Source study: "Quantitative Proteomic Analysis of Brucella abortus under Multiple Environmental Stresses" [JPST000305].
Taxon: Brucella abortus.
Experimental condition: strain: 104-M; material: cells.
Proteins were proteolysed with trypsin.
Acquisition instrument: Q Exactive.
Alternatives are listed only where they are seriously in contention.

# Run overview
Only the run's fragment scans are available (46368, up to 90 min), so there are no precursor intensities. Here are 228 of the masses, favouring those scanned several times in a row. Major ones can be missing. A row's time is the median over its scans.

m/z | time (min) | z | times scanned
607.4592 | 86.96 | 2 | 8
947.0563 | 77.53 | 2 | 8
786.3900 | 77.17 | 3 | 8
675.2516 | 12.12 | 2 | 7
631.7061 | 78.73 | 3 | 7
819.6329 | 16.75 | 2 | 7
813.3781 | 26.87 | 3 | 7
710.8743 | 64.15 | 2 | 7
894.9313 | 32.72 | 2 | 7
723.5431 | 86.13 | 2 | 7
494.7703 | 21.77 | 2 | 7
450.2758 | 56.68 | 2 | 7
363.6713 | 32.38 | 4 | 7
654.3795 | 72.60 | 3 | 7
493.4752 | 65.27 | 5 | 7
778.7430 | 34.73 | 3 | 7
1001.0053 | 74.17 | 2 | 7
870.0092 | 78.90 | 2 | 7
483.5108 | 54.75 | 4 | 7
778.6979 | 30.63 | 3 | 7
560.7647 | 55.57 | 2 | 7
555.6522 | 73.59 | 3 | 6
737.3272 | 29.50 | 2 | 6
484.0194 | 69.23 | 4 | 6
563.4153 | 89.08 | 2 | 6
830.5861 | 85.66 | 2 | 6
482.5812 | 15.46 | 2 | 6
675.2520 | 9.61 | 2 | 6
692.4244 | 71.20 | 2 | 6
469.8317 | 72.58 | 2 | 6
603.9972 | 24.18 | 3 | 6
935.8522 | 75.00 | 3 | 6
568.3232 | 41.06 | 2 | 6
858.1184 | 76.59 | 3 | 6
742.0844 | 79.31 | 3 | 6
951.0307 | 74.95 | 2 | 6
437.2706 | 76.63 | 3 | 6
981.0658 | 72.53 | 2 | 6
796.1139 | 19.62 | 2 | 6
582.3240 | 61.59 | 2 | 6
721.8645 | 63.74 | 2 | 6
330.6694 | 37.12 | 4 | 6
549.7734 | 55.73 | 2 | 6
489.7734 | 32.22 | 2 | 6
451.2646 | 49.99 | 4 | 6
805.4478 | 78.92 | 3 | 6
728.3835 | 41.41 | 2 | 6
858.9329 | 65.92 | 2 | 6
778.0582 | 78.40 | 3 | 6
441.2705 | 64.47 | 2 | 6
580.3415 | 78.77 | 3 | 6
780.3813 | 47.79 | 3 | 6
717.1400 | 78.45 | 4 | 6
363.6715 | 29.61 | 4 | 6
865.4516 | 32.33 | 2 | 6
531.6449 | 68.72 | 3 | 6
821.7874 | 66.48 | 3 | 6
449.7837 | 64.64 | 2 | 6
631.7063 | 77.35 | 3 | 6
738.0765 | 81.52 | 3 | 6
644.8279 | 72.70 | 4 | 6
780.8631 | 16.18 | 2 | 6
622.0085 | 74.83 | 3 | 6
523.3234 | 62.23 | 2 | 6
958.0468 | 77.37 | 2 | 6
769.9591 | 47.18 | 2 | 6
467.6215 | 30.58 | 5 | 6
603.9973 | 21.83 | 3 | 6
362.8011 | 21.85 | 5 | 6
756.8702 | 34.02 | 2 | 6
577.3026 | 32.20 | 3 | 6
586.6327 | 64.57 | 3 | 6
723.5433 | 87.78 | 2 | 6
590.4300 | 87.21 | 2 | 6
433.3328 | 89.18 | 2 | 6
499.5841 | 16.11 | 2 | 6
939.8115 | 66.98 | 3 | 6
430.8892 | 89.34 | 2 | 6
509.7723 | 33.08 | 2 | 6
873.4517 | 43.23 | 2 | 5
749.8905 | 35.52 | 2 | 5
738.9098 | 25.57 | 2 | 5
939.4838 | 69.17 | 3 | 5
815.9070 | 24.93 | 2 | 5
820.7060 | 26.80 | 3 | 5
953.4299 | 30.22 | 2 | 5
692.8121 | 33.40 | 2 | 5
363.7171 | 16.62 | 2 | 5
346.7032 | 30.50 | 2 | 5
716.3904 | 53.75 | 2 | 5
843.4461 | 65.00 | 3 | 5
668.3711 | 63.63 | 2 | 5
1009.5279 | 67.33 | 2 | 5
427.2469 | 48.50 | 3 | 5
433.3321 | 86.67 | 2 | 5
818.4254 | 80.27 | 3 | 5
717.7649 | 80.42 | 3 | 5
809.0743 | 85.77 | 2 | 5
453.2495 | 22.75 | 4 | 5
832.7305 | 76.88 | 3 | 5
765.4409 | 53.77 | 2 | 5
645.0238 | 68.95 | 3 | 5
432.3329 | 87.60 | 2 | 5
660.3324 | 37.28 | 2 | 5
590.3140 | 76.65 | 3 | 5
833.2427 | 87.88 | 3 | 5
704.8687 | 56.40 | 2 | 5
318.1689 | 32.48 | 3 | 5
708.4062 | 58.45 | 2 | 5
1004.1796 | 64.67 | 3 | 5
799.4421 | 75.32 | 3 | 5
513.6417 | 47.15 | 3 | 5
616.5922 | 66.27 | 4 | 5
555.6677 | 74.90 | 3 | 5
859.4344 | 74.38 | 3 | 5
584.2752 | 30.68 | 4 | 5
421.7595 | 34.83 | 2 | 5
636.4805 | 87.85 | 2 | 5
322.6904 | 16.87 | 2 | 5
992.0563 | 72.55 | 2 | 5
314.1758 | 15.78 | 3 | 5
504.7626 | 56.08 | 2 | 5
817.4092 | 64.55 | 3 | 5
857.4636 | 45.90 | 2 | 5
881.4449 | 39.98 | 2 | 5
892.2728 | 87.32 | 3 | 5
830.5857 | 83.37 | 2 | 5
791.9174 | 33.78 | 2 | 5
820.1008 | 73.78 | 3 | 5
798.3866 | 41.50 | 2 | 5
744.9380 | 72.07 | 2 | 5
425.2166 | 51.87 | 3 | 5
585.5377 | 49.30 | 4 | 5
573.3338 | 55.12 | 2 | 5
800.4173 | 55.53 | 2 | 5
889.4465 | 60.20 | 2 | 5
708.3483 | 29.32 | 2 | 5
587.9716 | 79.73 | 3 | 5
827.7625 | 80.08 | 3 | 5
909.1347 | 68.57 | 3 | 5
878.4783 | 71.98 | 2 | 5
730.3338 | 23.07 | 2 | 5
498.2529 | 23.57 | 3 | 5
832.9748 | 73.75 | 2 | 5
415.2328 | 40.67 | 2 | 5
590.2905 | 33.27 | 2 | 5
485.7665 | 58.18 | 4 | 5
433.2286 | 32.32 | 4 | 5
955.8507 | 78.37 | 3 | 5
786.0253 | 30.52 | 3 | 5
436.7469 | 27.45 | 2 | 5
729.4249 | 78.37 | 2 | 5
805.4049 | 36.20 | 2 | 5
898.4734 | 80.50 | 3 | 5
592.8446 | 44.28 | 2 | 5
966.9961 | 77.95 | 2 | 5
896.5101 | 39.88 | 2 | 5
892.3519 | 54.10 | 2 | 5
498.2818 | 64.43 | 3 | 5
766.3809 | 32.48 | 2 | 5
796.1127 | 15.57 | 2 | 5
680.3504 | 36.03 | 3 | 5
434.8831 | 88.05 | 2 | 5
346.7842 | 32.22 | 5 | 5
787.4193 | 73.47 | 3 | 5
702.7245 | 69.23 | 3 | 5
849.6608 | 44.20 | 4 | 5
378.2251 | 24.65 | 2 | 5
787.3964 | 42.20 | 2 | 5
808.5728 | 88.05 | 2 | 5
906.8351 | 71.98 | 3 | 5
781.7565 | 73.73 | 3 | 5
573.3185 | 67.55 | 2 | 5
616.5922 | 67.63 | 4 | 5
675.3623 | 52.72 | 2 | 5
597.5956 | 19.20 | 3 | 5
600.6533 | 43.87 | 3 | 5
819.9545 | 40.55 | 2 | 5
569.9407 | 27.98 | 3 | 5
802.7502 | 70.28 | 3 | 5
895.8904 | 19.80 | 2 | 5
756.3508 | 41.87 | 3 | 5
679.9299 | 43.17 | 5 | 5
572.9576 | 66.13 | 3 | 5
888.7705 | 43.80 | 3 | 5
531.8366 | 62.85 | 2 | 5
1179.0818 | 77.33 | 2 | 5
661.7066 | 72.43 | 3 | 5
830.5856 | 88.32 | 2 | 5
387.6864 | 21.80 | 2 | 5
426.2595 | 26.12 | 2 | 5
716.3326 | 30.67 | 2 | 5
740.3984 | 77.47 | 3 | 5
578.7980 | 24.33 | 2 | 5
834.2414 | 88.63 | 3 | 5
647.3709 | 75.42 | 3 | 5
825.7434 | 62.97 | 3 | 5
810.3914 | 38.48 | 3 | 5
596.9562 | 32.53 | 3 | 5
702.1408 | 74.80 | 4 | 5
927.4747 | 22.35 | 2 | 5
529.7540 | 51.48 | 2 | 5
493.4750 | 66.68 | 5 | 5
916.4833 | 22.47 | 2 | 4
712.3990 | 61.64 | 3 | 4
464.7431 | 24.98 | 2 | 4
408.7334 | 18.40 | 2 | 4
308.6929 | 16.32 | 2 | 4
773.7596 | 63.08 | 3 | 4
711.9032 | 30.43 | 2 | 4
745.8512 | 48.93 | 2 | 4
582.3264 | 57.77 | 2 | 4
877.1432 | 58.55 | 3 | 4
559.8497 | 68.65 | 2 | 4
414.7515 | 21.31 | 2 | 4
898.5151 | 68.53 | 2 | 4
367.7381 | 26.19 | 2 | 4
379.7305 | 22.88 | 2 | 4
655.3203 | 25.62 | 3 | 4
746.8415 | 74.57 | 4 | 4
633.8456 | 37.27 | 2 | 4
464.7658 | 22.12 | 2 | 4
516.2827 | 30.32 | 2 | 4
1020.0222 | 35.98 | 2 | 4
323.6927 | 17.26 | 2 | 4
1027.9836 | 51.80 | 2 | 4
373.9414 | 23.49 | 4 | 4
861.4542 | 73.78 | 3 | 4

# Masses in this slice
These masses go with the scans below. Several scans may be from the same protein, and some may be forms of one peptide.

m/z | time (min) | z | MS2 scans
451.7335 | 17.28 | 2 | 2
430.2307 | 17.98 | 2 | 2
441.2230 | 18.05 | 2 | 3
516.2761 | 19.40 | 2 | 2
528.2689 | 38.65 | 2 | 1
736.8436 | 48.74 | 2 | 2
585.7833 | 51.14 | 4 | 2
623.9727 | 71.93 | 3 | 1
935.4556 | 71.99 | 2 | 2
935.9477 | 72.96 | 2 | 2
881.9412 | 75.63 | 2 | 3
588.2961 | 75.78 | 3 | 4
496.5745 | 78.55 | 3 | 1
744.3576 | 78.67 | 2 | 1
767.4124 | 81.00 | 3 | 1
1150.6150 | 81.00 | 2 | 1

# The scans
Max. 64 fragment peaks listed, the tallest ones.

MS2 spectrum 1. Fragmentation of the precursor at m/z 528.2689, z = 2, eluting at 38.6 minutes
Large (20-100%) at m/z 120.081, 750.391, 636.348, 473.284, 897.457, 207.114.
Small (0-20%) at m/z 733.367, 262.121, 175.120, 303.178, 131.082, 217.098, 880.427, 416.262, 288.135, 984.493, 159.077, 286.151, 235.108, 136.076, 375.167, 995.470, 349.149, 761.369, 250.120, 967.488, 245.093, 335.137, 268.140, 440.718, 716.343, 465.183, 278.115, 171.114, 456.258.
Match: ASFNYGLQR (99%)
Source protein: Isocitrate dehydrogenase [NADP] (BruAb1_1204, Q57CU2)
Fragment matches: 120.081 (Imm-F); 131.082 (a2); 136.076 (Imm-Y); 159.077 (b2); 171.114 (internal GL); 175.120 (y1); 207.114 (internal SF-CO); 217.098 (internal SF-H2O); 235.108 (internal SF); 250.120 (internal NY-CO); 262.121 (internal FN); 278.115 (internal NY); 286.151 (y2-NH3); 288.135 (b3-H2O); 303.178 (y2); 335.137 (internal NYG); 349.149 (internal SFN); 416.262 (y3); 440.718 (y7-NH3^2); 456.258 (y4-NH3); 473.284 (y4); 636.348 (y5); 733.367 (y6-NH3); 750.391 (y6); 880.427 (y7-NH3); 897.457 (y7); 984.493 (y8)

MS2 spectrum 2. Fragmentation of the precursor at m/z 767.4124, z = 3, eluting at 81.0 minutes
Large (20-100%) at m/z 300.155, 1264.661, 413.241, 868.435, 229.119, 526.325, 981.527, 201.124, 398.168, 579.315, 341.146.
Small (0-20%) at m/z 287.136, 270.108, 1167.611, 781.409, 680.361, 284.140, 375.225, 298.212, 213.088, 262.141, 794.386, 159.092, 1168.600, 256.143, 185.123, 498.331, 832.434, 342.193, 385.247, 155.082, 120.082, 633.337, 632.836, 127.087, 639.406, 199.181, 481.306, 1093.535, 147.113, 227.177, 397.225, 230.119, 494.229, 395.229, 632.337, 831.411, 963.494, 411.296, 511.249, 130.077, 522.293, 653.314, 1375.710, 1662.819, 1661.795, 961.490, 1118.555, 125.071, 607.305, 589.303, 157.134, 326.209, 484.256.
Match: DLALLIGPDQPWLSTTGFLDK (99%)
Source protein: Isocitrate dehydrogenase [NADP] (BruAb1_1204, Q57CU2)
Fragment matches: 120.082 (Imm-F); 127.087 (internal GP-CO); 147.113 (y1); 155.082 (internal GP); 159.092 (Imm-W); 199.181 (internal LL-CO); 201.124 (a2); 213.088 (internal PD); 227.177 (internal LL); 229.119 (b2); 256.143 (internal PW-CO); 262.141 (y2); 270.108 (internal GPD); 284.140 (internal PW); 298.212 (internal LAL); 300.155 (b3); 341.146 (internal PDQ); 375.225 (y3); 385.247 (a4); 395.229 (b4-H2O); 397.225 (internal PWL); 398.168 (internal GPDQ); 411.296 (internal LALL); 413.241 (b4); 484.256 (internal PWLS); 498.331 (a5); 522.293 (y4); 526.325 (b5); 579.315 (y5); 632.836 (y11^2); 633.337 (y11^2 isotope); 639.406 (b6); 680.361 (y6); 781.409 (y7); 794.386 (y14-NH3^2); 831.411 (y15^2); 868.435 (y8); 981.527 (y9); 1167.611 (y10); 1264.661 (y11)

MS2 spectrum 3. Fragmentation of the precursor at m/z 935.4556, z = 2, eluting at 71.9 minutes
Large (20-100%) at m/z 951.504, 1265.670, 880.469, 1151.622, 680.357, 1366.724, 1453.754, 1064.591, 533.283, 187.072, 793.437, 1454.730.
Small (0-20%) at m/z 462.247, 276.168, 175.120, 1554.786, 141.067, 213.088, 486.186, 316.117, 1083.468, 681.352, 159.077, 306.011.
Match: GEETSTNSIASIFAWTR (99%)
Source protein: Isocitrate dehydrogenase [NADP] (BruAb1_1204, Q57CU2)
Fragment matches: 159.077 (a2); 175.120 (y1); 187.072 (b2); 276.168 (y2); 316.117 (b3); 462.247 (y3); 486.186 (b5-H2O); 533.283 (y4); 680.357 (y5); 793.437 (y6); 880.469 (y7); 951.504 (y8); 1064.591 (y9); 1151.622 (y10); 1265.670 (y11); 1366.724 (y12); 1453.754 (y13); 1554.786 (y14)

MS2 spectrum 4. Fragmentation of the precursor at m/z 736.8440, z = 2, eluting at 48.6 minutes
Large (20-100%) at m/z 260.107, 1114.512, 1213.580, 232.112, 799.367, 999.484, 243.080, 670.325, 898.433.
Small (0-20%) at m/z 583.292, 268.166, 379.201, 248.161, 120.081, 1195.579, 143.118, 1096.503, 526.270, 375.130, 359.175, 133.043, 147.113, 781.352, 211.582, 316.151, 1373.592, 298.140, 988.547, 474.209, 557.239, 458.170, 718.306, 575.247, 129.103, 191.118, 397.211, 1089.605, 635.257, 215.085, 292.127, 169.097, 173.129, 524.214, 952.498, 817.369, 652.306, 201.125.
Match: VC(cam)VDTVESGFMTK (99%)
Source protein: Isocitrate dehydrogenase [NADP] (BruAb1_1204, Q57CU2)
Fragment matches: 120.081 (Imm-F); 129.103 (y1-H2O); 133.043 (Imm-C(cam)); 147.113 (y1); 173.129 (internal TV-CO); 201.125 (internal TV); 232.112 (a2); 248.161 (y2); 260.107 (b2); 292.127 (internal SGF); 298.140 (internal VDT-H2O); 316.151 (internal VDT); 359.175 (b3); 379.201 (y3); 526.270 (y4); 557.239 (b5-H2O); 575.247 (b5); 583.292 (y5); 670.325 (y6); 781.352 (y7-H2O); 799.367 (y7); 898.433 (y8); 999.484 (y9); 1096.503 (y10-H2O); 1114.512 (y10); 1195.579 (y11-H2O); 1213.580 (y11)

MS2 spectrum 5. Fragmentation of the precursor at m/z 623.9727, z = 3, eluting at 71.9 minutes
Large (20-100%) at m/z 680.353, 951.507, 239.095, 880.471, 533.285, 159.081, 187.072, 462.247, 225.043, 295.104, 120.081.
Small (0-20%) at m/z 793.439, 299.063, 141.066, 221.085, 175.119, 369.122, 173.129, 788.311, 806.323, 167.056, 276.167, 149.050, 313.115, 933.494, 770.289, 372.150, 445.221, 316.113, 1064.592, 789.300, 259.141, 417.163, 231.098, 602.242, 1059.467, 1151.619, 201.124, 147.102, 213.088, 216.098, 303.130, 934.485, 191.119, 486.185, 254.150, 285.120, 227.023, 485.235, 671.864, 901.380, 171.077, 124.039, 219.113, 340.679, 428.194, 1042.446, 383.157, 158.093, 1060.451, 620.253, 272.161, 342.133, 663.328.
The same neutral mass as scan 3, in a different charge state and at about the same time. Shared peaks include scan 3's y3, y4, y5, y6, y7, y8, y9 and y10.
Match: GEETSTNSIASIFAWTR (99%)
Source protein: Isocitrate dehydrogenase [NADP] (BruAb1_1204, Q57CU2)
Fragment matches: 120.081 (Imm-F); 158.093 (y1-NH3); 173.129 (internal SI-CO); 175.119 (y1); 187.072 (b2); 191.119 (internal FA-CO); 201.124 (internal SI); 213.088 (internal ET-H2O); 216.098 (internal TN); 219.113 (internal FA); 231.098 (internal ET); 254.150 (internal SIA-H2O); 259.141 (y2-NH3); 272.161 (internal SIA); 276.167 (y2); 285.120 (internal STN-H2O); 303.130 (internal STN); 316.113 (b3); 340.679 (y5^2); 417.163 (b4); 445.221 (y3-NH3); 462.247 (y3); 486.185 (b5-H2O); 533.285 (y4); 663.328 (y5-NH3); 680.353 (y5); 788.311 (b8-H2O); 793.439 (y6); 806.323 (b8); 880.471 (y7); 933.494 (y8-H2O); 934.485 (y8-NH3); 951.507 (y8); 1059.467 (b11-H2O); 1060.451 (b11-NH3); 1064.592 (y9); 1151.619 (y10)

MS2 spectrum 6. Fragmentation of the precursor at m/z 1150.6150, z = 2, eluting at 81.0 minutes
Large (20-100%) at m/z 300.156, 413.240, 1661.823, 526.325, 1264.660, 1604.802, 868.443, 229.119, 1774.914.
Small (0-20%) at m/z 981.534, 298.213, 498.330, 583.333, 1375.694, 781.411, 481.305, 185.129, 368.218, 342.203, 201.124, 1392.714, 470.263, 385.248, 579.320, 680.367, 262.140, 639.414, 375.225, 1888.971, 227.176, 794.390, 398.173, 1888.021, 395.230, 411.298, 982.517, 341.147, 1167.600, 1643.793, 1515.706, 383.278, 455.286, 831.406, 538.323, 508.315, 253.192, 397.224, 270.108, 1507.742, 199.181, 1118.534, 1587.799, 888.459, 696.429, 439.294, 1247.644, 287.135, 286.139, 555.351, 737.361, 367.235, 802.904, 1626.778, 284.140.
Same neutral mass as scan 2, at another charge and at about the same time. The peaks in common include scan 2's y3, y5, y6, y7, y8, y9, y10 and y11.
Match: DLALLIGPDQPWLSTTGFLDK (99%)
Source protein: Isocitrate dehydrogenase [NADP] (BruAb1_1204, Q57CU2)
Fragment matches: 185.129 (internal LA); 199.181 (internal LL-CO); 201.124 (a2); 227.176 (internal LL); 229.119 (b2); 262.140 (y2); 270.108 (internal GPD); 284.140 (internal PW); 298.213 (internal LAL); 300.156 (b3); 341.147 (internal PDQ); 375.225 (y3); 385.248 (a4); 395.230 (b4-H2O); 397.224 (internal PWL); 411.298 (internal LALL); 413.240 (b4); 498.330 (a5); 508.315 (b5-H2O); 526.325 (b5); 579.320 (y5); 639.414 (b6); 680.367 (y6); 696.429 (b7); 737.361 (internal PDQPWL); 781.411 (y7); 794.390 (y14-NH3^2); 802.904 (y14^2); 868.443 (y8); 981.534 (y9); 1167.600 (y10); 1247.644 (y11-NH3); 1264.660 (y11); 1375.694 (y12-NH3); 1392.714 (y12); 1507.742 (y13); 1604.802 (y14); 1661.823 (y15); 1774.914 (y16)

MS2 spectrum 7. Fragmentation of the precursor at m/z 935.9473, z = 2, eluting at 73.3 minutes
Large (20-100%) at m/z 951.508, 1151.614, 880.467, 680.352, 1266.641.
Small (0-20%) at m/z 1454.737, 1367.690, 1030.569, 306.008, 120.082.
Against scan 3, this peptide measures about 0.98 Da heavier. Shared peaks include that scan's y5, y7, y8 and y10. Shifted by that mass: scan 3's y11 to 1266.641, y12 to 1367.690, y13 to 1454.737.
Match: GEETSTN(deam)SIASIFAWTR (90%)
Source protein: Isocitrate dehydrogenase [NADP] (BruAb1_1204, Q57CU2)
Fragment matches: 120.082 (Imm-F); 680.352 (y5); 880.467 (y7); 951.508 (y8); 1151.614 (y10); 1266.641 (y11); 1367.690 (y12); 1454.737 (y13)

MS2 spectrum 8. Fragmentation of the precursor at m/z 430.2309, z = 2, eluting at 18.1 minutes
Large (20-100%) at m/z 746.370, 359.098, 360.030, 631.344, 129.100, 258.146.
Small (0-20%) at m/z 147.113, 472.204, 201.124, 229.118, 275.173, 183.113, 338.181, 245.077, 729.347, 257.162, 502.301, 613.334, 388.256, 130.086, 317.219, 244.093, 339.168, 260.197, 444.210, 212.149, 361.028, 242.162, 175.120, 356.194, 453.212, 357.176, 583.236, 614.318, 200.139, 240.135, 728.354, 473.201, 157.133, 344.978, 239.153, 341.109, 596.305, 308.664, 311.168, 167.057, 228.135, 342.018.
Match: IDENLQK (99%)
Source protein: Isocitrate dehydrogenase [NADP] (BruAb1_1204, Q57CU2)
Fragment matches: 130.086 (y1-NH3); 147.113 (y1); 200.139 (internal NL-CO); 201.124 (a2); 228.135 (internal NL); 229.118 (b2); 244.093 (internal EN); 245.077 (internal DE); 257.162 (y2-H2O); 258.146 (y2-NH3); 275.173 (y2); 339.168 (internal ENL-H2O); 356.194 (internal NLQ); 357.176 (internal ENL); 388.256 (y3); 444.210 (a4); 472.204 (b4); 502.301 (y4); 613.334 (y5-H2O); 614.318 (y5-NH3); 631.344 (y5); 728.354 (y6-H2O); 729.347 (y6-NH3); 746.370 (y6)

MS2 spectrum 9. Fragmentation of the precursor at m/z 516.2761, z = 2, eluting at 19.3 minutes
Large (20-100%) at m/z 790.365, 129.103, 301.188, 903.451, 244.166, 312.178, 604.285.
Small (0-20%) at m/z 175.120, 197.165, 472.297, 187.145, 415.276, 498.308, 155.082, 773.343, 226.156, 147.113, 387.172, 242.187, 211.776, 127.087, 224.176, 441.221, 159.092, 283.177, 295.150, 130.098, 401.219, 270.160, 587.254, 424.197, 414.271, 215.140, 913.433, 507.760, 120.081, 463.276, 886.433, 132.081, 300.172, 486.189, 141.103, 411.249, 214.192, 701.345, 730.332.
Match: KIWYEHR (99%)
Source protein: Isocitrate dehydrogenase [NADP] (BruAb1_1204, Q57CU2)
Fragment matches: 159.092 (Imm-W); 175.120 (y1); 214.192 (a2); 224.176 (b2-H2O); 242.187 (b2); 295.150 (y2-NH3); 300.172 (internal IW); 312.178 (y2); 387.172 (y5-NH3^2); 424.197 (y3-NH3); 441.221 (y3); 507.760 (precursor-NH3^2); 587.254 (y4-NH3); 604.285 (y4); 773.343 (y5-NH3); 790.365 (y5); 903.451 (y6)

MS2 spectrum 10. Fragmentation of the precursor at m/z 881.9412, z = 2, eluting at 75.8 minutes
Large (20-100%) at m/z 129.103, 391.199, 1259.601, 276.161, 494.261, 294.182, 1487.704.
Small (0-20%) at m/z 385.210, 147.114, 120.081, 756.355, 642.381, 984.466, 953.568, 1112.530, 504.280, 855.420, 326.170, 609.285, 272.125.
Match: FKDIFQEVFDAEFK (99%)
Source protein: Isocitrate dehydrogenase [NADP] (BruAb1_1204, Q57CU2)
Fragment matches: 120.081 (Imm-F); 129.103 (y1-H2O); 147.114 (y1); 294.182 (y2); 391.199 (b3); 494.261 (y4); 504.280 (b4); 609.285 (y5); 756.355 (y6); 855.420 (y7); 984.466 (y8); 1112.530 (y9); 1259.601 (y10); 1487.704 (y12)

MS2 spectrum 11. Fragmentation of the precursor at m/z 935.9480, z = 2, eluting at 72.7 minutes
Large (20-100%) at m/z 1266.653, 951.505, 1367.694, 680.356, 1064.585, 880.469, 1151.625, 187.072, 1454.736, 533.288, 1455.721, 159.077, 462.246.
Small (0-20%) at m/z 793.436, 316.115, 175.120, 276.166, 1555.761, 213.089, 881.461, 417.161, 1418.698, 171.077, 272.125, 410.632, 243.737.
The same precursor as scan 7. Recurring here: scan 7's y5, y7, y8, y10, y11, y12 and y13.
Match: GEETSTN(deam)SIASIFAWTR (99%)
Source protein: Isocitrate dehydrogenase [NADP] (BruAb1_1204, Q57CU2)
Fragment matches: 159.077 (a2); 175.120 (y1); 187.072 (b2); 276.166 (y2); 316.115 (b3); 417.161 (b4); 462.246 (y3); 533.288 (y4); 680.356 (y5); 793.436 (y6); 880.469 (y7); 951.505 (y8); 1064.585 (y9); 1151.625 (y10); 1266.653 (y11); 1367.694 (y12); 1454.736 (y13); 1555.761 (y14)

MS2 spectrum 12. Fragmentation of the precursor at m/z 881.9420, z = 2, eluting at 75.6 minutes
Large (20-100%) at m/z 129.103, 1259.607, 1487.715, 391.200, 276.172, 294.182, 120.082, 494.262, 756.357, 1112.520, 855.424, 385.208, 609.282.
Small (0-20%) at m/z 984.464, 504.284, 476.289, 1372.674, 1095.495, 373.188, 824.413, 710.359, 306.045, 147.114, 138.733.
Same precursor as scan 10 and at about the same time. The peaks in common include that scan's y4, y5, y6, y7, y8, y9, y10 and y12.
Match: FKDIFQEVFDAEFK (99%)
Source protein: Isocitrate dehydrogenase [NADP] (BruAb1_1204, Q57CU2)
Fragment matches: 120.082 (Imm-F); 129.103 (y1-H2O); 147.114 (y1); 276.172 (b2); 294.182 (y2); 373.188 (b3-H2O); 391.200 (b3); 476.289 (a4); 494.262 (y4); 504.284 (b4); 609.282 (y5); 756.357 (y6); 855.424 (y7); 984.464 (y8); 1095.495 (y9-NH3); 1112.520 (y9); 1259.607 (y10); 1372.674 (y11); 1487.715 (y12)

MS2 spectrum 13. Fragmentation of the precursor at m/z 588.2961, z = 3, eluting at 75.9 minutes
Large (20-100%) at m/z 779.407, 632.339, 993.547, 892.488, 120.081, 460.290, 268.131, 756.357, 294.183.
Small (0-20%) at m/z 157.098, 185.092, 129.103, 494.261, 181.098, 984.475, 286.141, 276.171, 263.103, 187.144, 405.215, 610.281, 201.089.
Same neutral mass as scan 10, at another charge and at about the same time. Shared peaks include that scan's y2, y4, y6 and y8.
Match: FKDIFQEVFDAEFK (90%)
Source protein: Isocitrate dehydrogenase [NADP] (BruAb1_1204, Q57CU2)
Fragment matches: 120.081 (Imm-F); 129.103 (y1-H2O); 201.089 (internal AE); 263.103 (internal FD); 276.171 (b2); 294.183 (y2); 405.215 (y3-H2O); 494.261 (y4); 756.357 (y6); 779.407 (b6); 984.475 (y8)

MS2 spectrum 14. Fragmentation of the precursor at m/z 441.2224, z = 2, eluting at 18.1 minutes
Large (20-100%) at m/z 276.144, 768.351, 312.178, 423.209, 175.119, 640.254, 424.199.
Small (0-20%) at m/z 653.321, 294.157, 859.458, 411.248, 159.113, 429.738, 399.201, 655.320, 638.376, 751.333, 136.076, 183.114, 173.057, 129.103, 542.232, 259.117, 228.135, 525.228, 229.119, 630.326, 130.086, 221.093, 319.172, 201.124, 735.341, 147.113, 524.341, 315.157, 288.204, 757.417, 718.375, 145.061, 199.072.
Against scan 8, the neutral mass is about 21.98 Da heavier. Recurring here: that scan's b2 and y1. Shifted by that mass: scan 8's y5 to 653.321, y6 to 768.351.
Match: IDENLQK and a sodium ion in place of a proton (+21.982 Da), position not fixed by the fragments (90%)
Source protein: Isocitrate dehydrogenase [NADP] (BruAb1_1204, Q57CU2)
Fragment matches: 129.103 (y1-H2O); 130.086 (y1-NH3); 147.113 (y1); 201.124 (a2); 229.119 (b2); 653.321 (y5); 751.333 (y6-NH3); 768.351 (y6)

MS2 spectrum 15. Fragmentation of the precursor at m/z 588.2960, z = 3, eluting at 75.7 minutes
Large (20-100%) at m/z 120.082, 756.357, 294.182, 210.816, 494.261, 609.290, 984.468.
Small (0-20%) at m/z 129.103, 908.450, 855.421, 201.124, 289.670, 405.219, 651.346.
The same precursor as scan 13 and at about the same time. Shared peaks include scan 13's y2, y4, y6 and y8.
Match: FKDIFQEVFDAEFK (99%)
Source protein: Isocitrate dehydrogenase [NADP] (BruAb1_1204, Q57CU2)
Fragment matches: 120.082 (Imm-F); 129.103 (y1-H2O); 294.182 (y2); 405.219 (y3-H2O); 494.261 (y4); 609.290 (y5); 651.346 (b5); 756.357 (y6); 855.421 (y7); 908.450 (b7); 984.468 (y8)

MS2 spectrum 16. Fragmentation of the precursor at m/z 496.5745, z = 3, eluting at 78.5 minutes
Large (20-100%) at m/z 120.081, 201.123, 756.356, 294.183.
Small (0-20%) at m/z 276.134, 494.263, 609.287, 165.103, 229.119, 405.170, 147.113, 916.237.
Compared with scan 15, the neutral mass is about 275.16 Da lighter. Recurring here: scan 15's y2, y4, y5 and y6.
Match: DIFQEVFDAEFK (99%)
Source protein: Isocitrate dehydrogenase [NADP] (BruAb1_1204, Q57CU2)
Fragment matches: 120.081 (Imm-F); 147.113 (y1); 201.123 (a2); 229.119 (b2); 276.134 (internal FQ); 294.183 (y2); 494.263 (y4); 609.287 (y5); 756.356 (y6)

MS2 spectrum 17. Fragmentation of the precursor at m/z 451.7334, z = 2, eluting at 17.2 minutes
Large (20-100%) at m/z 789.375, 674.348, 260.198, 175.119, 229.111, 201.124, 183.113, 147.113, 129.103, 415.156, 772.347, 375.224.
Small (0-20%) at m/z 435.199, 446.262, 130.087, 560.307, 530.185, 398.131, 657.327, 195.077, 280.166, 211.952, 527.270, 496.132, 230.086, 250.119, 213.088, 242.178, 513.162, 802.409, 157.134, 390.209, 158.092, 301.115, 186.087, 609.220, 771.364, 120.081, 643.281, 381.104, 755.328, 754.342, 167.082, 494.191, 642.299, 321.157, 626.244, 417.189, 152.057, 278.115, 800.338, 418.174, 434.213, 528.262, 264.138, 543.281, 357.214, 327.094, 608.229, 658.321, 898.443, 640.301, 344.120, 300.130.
Match: LDNNADLK (99%)
Source protein: Isocitrate dehydrogenase [NADP] (BruAb1_1204, Q57CU2)
Fragment matches: 129.103 (y1-H2O); 130.087 (y1-NH3); 147.113 (y1); 158.092 (internal NA-CO); 186.087 (internal NA); 201.124 (a2); 260.198 (y2); 300.130 (internal NNA); 301.115 (internal NAD); 344.120 (internal DNN); 357.214 (y3-H2O); 375.224 (y3); 415.156 (internal DNNA); 446.262 (y4); 543.281 (y5-NH3); 560.307 (y5); 626.244 (b6-NH3); 657.327 (y6-NH3); 674.348 (y6); 771.364 (y7-H2O); 772.347 (y7-NH3); 789.375 (y7)

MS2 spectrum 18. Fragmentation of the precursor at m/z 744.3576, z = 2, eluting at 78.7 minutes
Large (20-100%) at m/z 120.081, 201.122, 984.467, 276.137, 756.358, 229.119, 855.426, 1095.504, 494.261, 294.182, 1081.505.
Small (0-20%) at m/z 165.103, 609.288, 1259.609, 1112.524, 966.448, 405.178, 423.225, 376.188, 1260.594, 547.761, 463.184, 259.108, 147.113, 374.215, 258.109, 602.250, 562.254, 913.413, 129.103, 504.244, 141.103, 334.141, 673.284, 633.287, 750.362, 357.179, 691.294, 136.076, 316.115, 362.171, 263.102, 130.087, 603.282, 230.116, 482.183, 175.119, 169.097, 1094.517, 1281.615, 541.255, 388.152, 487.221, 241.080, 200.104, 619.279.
The same neutral mass as scan 16, at another charge and at about the same time. Recurring here: scan 16's b2, y1, y2, y4, y5 and y6.
Match: DIFQEVFDAEFK (99%)
Source protein: Isocitrate dehydrogenase [NADP] (BruAb1_1204, Q57CU2)
Fragment matches: 120.081 (Imm-F); 129.103 (y1-H2O); 130.087 (y1-NH3); 147.113 (y1); 201.122 (a2); 229.119 (b2); 230.116 (internal QE-CO); 258.109 (internal QE); 263.102 (internal FD); 276.137 (internal FQ); 294.182 (y2); 316.115 (internal DAE); 334.141 (internal FDA); 357.179 (internal QEV); 362.171 (internal VFD); 376.188 (b3); 405.178 (internal FQE); 423.225 (y3); 463.184 (internal FDAE); 487.221 (b4-NH3); 494.261 (y4); 504.244 (b4); 547.761 (y9-H2O^2); 609.288 (y5); 633.287 (b5); 756.358 (y6); 855.426 (y7); 984.467 (y8); 1094.517 (y9-H2O); 1095.504 (y9-NH3); 1112.524 (y9)

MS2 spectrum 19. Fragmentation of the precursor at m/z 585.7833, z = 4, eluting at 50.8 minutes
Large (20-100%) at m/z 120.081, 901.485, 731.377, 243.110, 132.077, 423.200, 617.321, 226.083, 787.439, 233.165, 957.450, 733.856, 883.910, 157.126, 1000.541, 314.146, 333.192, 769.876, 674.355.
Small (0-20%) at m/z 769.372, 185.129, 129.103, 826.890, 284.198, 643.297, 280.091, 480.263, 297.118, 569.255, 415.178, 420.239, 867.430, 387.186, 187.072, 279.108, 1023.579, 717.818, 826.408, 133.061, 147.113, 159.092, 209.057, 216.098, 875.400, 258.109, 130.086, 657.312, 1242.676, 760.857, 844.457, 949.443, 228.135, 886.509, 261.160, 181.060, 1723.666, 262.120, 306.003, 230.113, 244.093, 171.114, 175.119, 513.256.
Match: no confident match

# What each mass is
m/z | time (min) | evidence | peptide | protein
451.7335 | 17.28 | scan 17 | LDNNADLK | Isocitrate dehydrogenase [NADP] (Q57CU2)
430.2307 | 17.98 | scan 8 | IDENLQK | Isocitrate dehydrogenase [NADP] (Q57CU2)
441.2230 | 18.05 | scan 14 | IDENLQK with a sodium ion in place of a proton (+21.982 Da); the site is not settled | Isocitrate dehydrogenase [NADP] (Q57CU2)
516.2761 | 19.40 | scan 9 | KIWYEHR | Isocitrate dehydrogenase [NADP] (Q57CU2)
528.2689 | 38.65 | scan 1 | ASFNYGLQR | Isocitrate dehydrogenase [NADP] (Q57CU2)
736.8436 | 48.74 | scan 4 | VC(cam)VDTVESGFMTK | Isocitrate dehydrogenase [NADP] (Q57CU2)
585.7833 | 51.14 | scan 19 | no label | -
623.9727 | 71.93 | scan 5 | GEETSTNSIASIFAWTR | Isocitrate dehydrogenase [NADP] (Q57CU2)
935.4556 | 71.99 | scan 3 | GEETSTNSIASIFAWTR | Isocitrate dehydrogenase [NADP] (Q57CU2)
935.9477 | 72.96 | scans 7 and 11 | GEETSTN(deam)SIASIFAWTR | Isocitrate dehydrogenase [NADP] (Q57CU2)
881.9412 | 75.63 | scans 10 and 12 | FKDIFQEVFDAEFK | Isocitrate dehydrogenase [NADP] (Q57CU2)
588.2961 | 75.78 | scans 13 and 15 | FKDIFQEVFDAEFK | Isocitrate dehydrogenase [NADP] (Q57CU2)
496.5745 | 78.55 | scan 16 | DIFQEVFDAEFK | Isocitrate dehydrogenase [NADP] (Q57CU2)
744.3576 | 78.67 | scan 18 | DIFQEVFDAEFK | Isocitrate dehydrogenase [NADP] (Q57CU2)
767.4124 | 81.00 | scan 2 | DLALLIGPDQPWLSTTGFLDK | Isocitrate dehydrogenase [NADP] (Q57CU2)
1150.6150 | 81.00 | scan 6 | DLALLIGPDQPWLSTTGFLDK | Isocitrate dehydrogenase [NADP] (Q57CU2)

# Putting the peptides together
- Scans 1, 2, 3, 4, 5, 6, 7, 8, 9, 10, 11, 12, 13, 14, 15, 16, 17 and 18: 9 peptides of Isocitrate dehydrogenase [NADP] (BruAb1_1204, Q57CU2). These scans cover residues 193-201, 221-234, 241-247, 320-336, 344-351 and 360-400 of its 404 residues.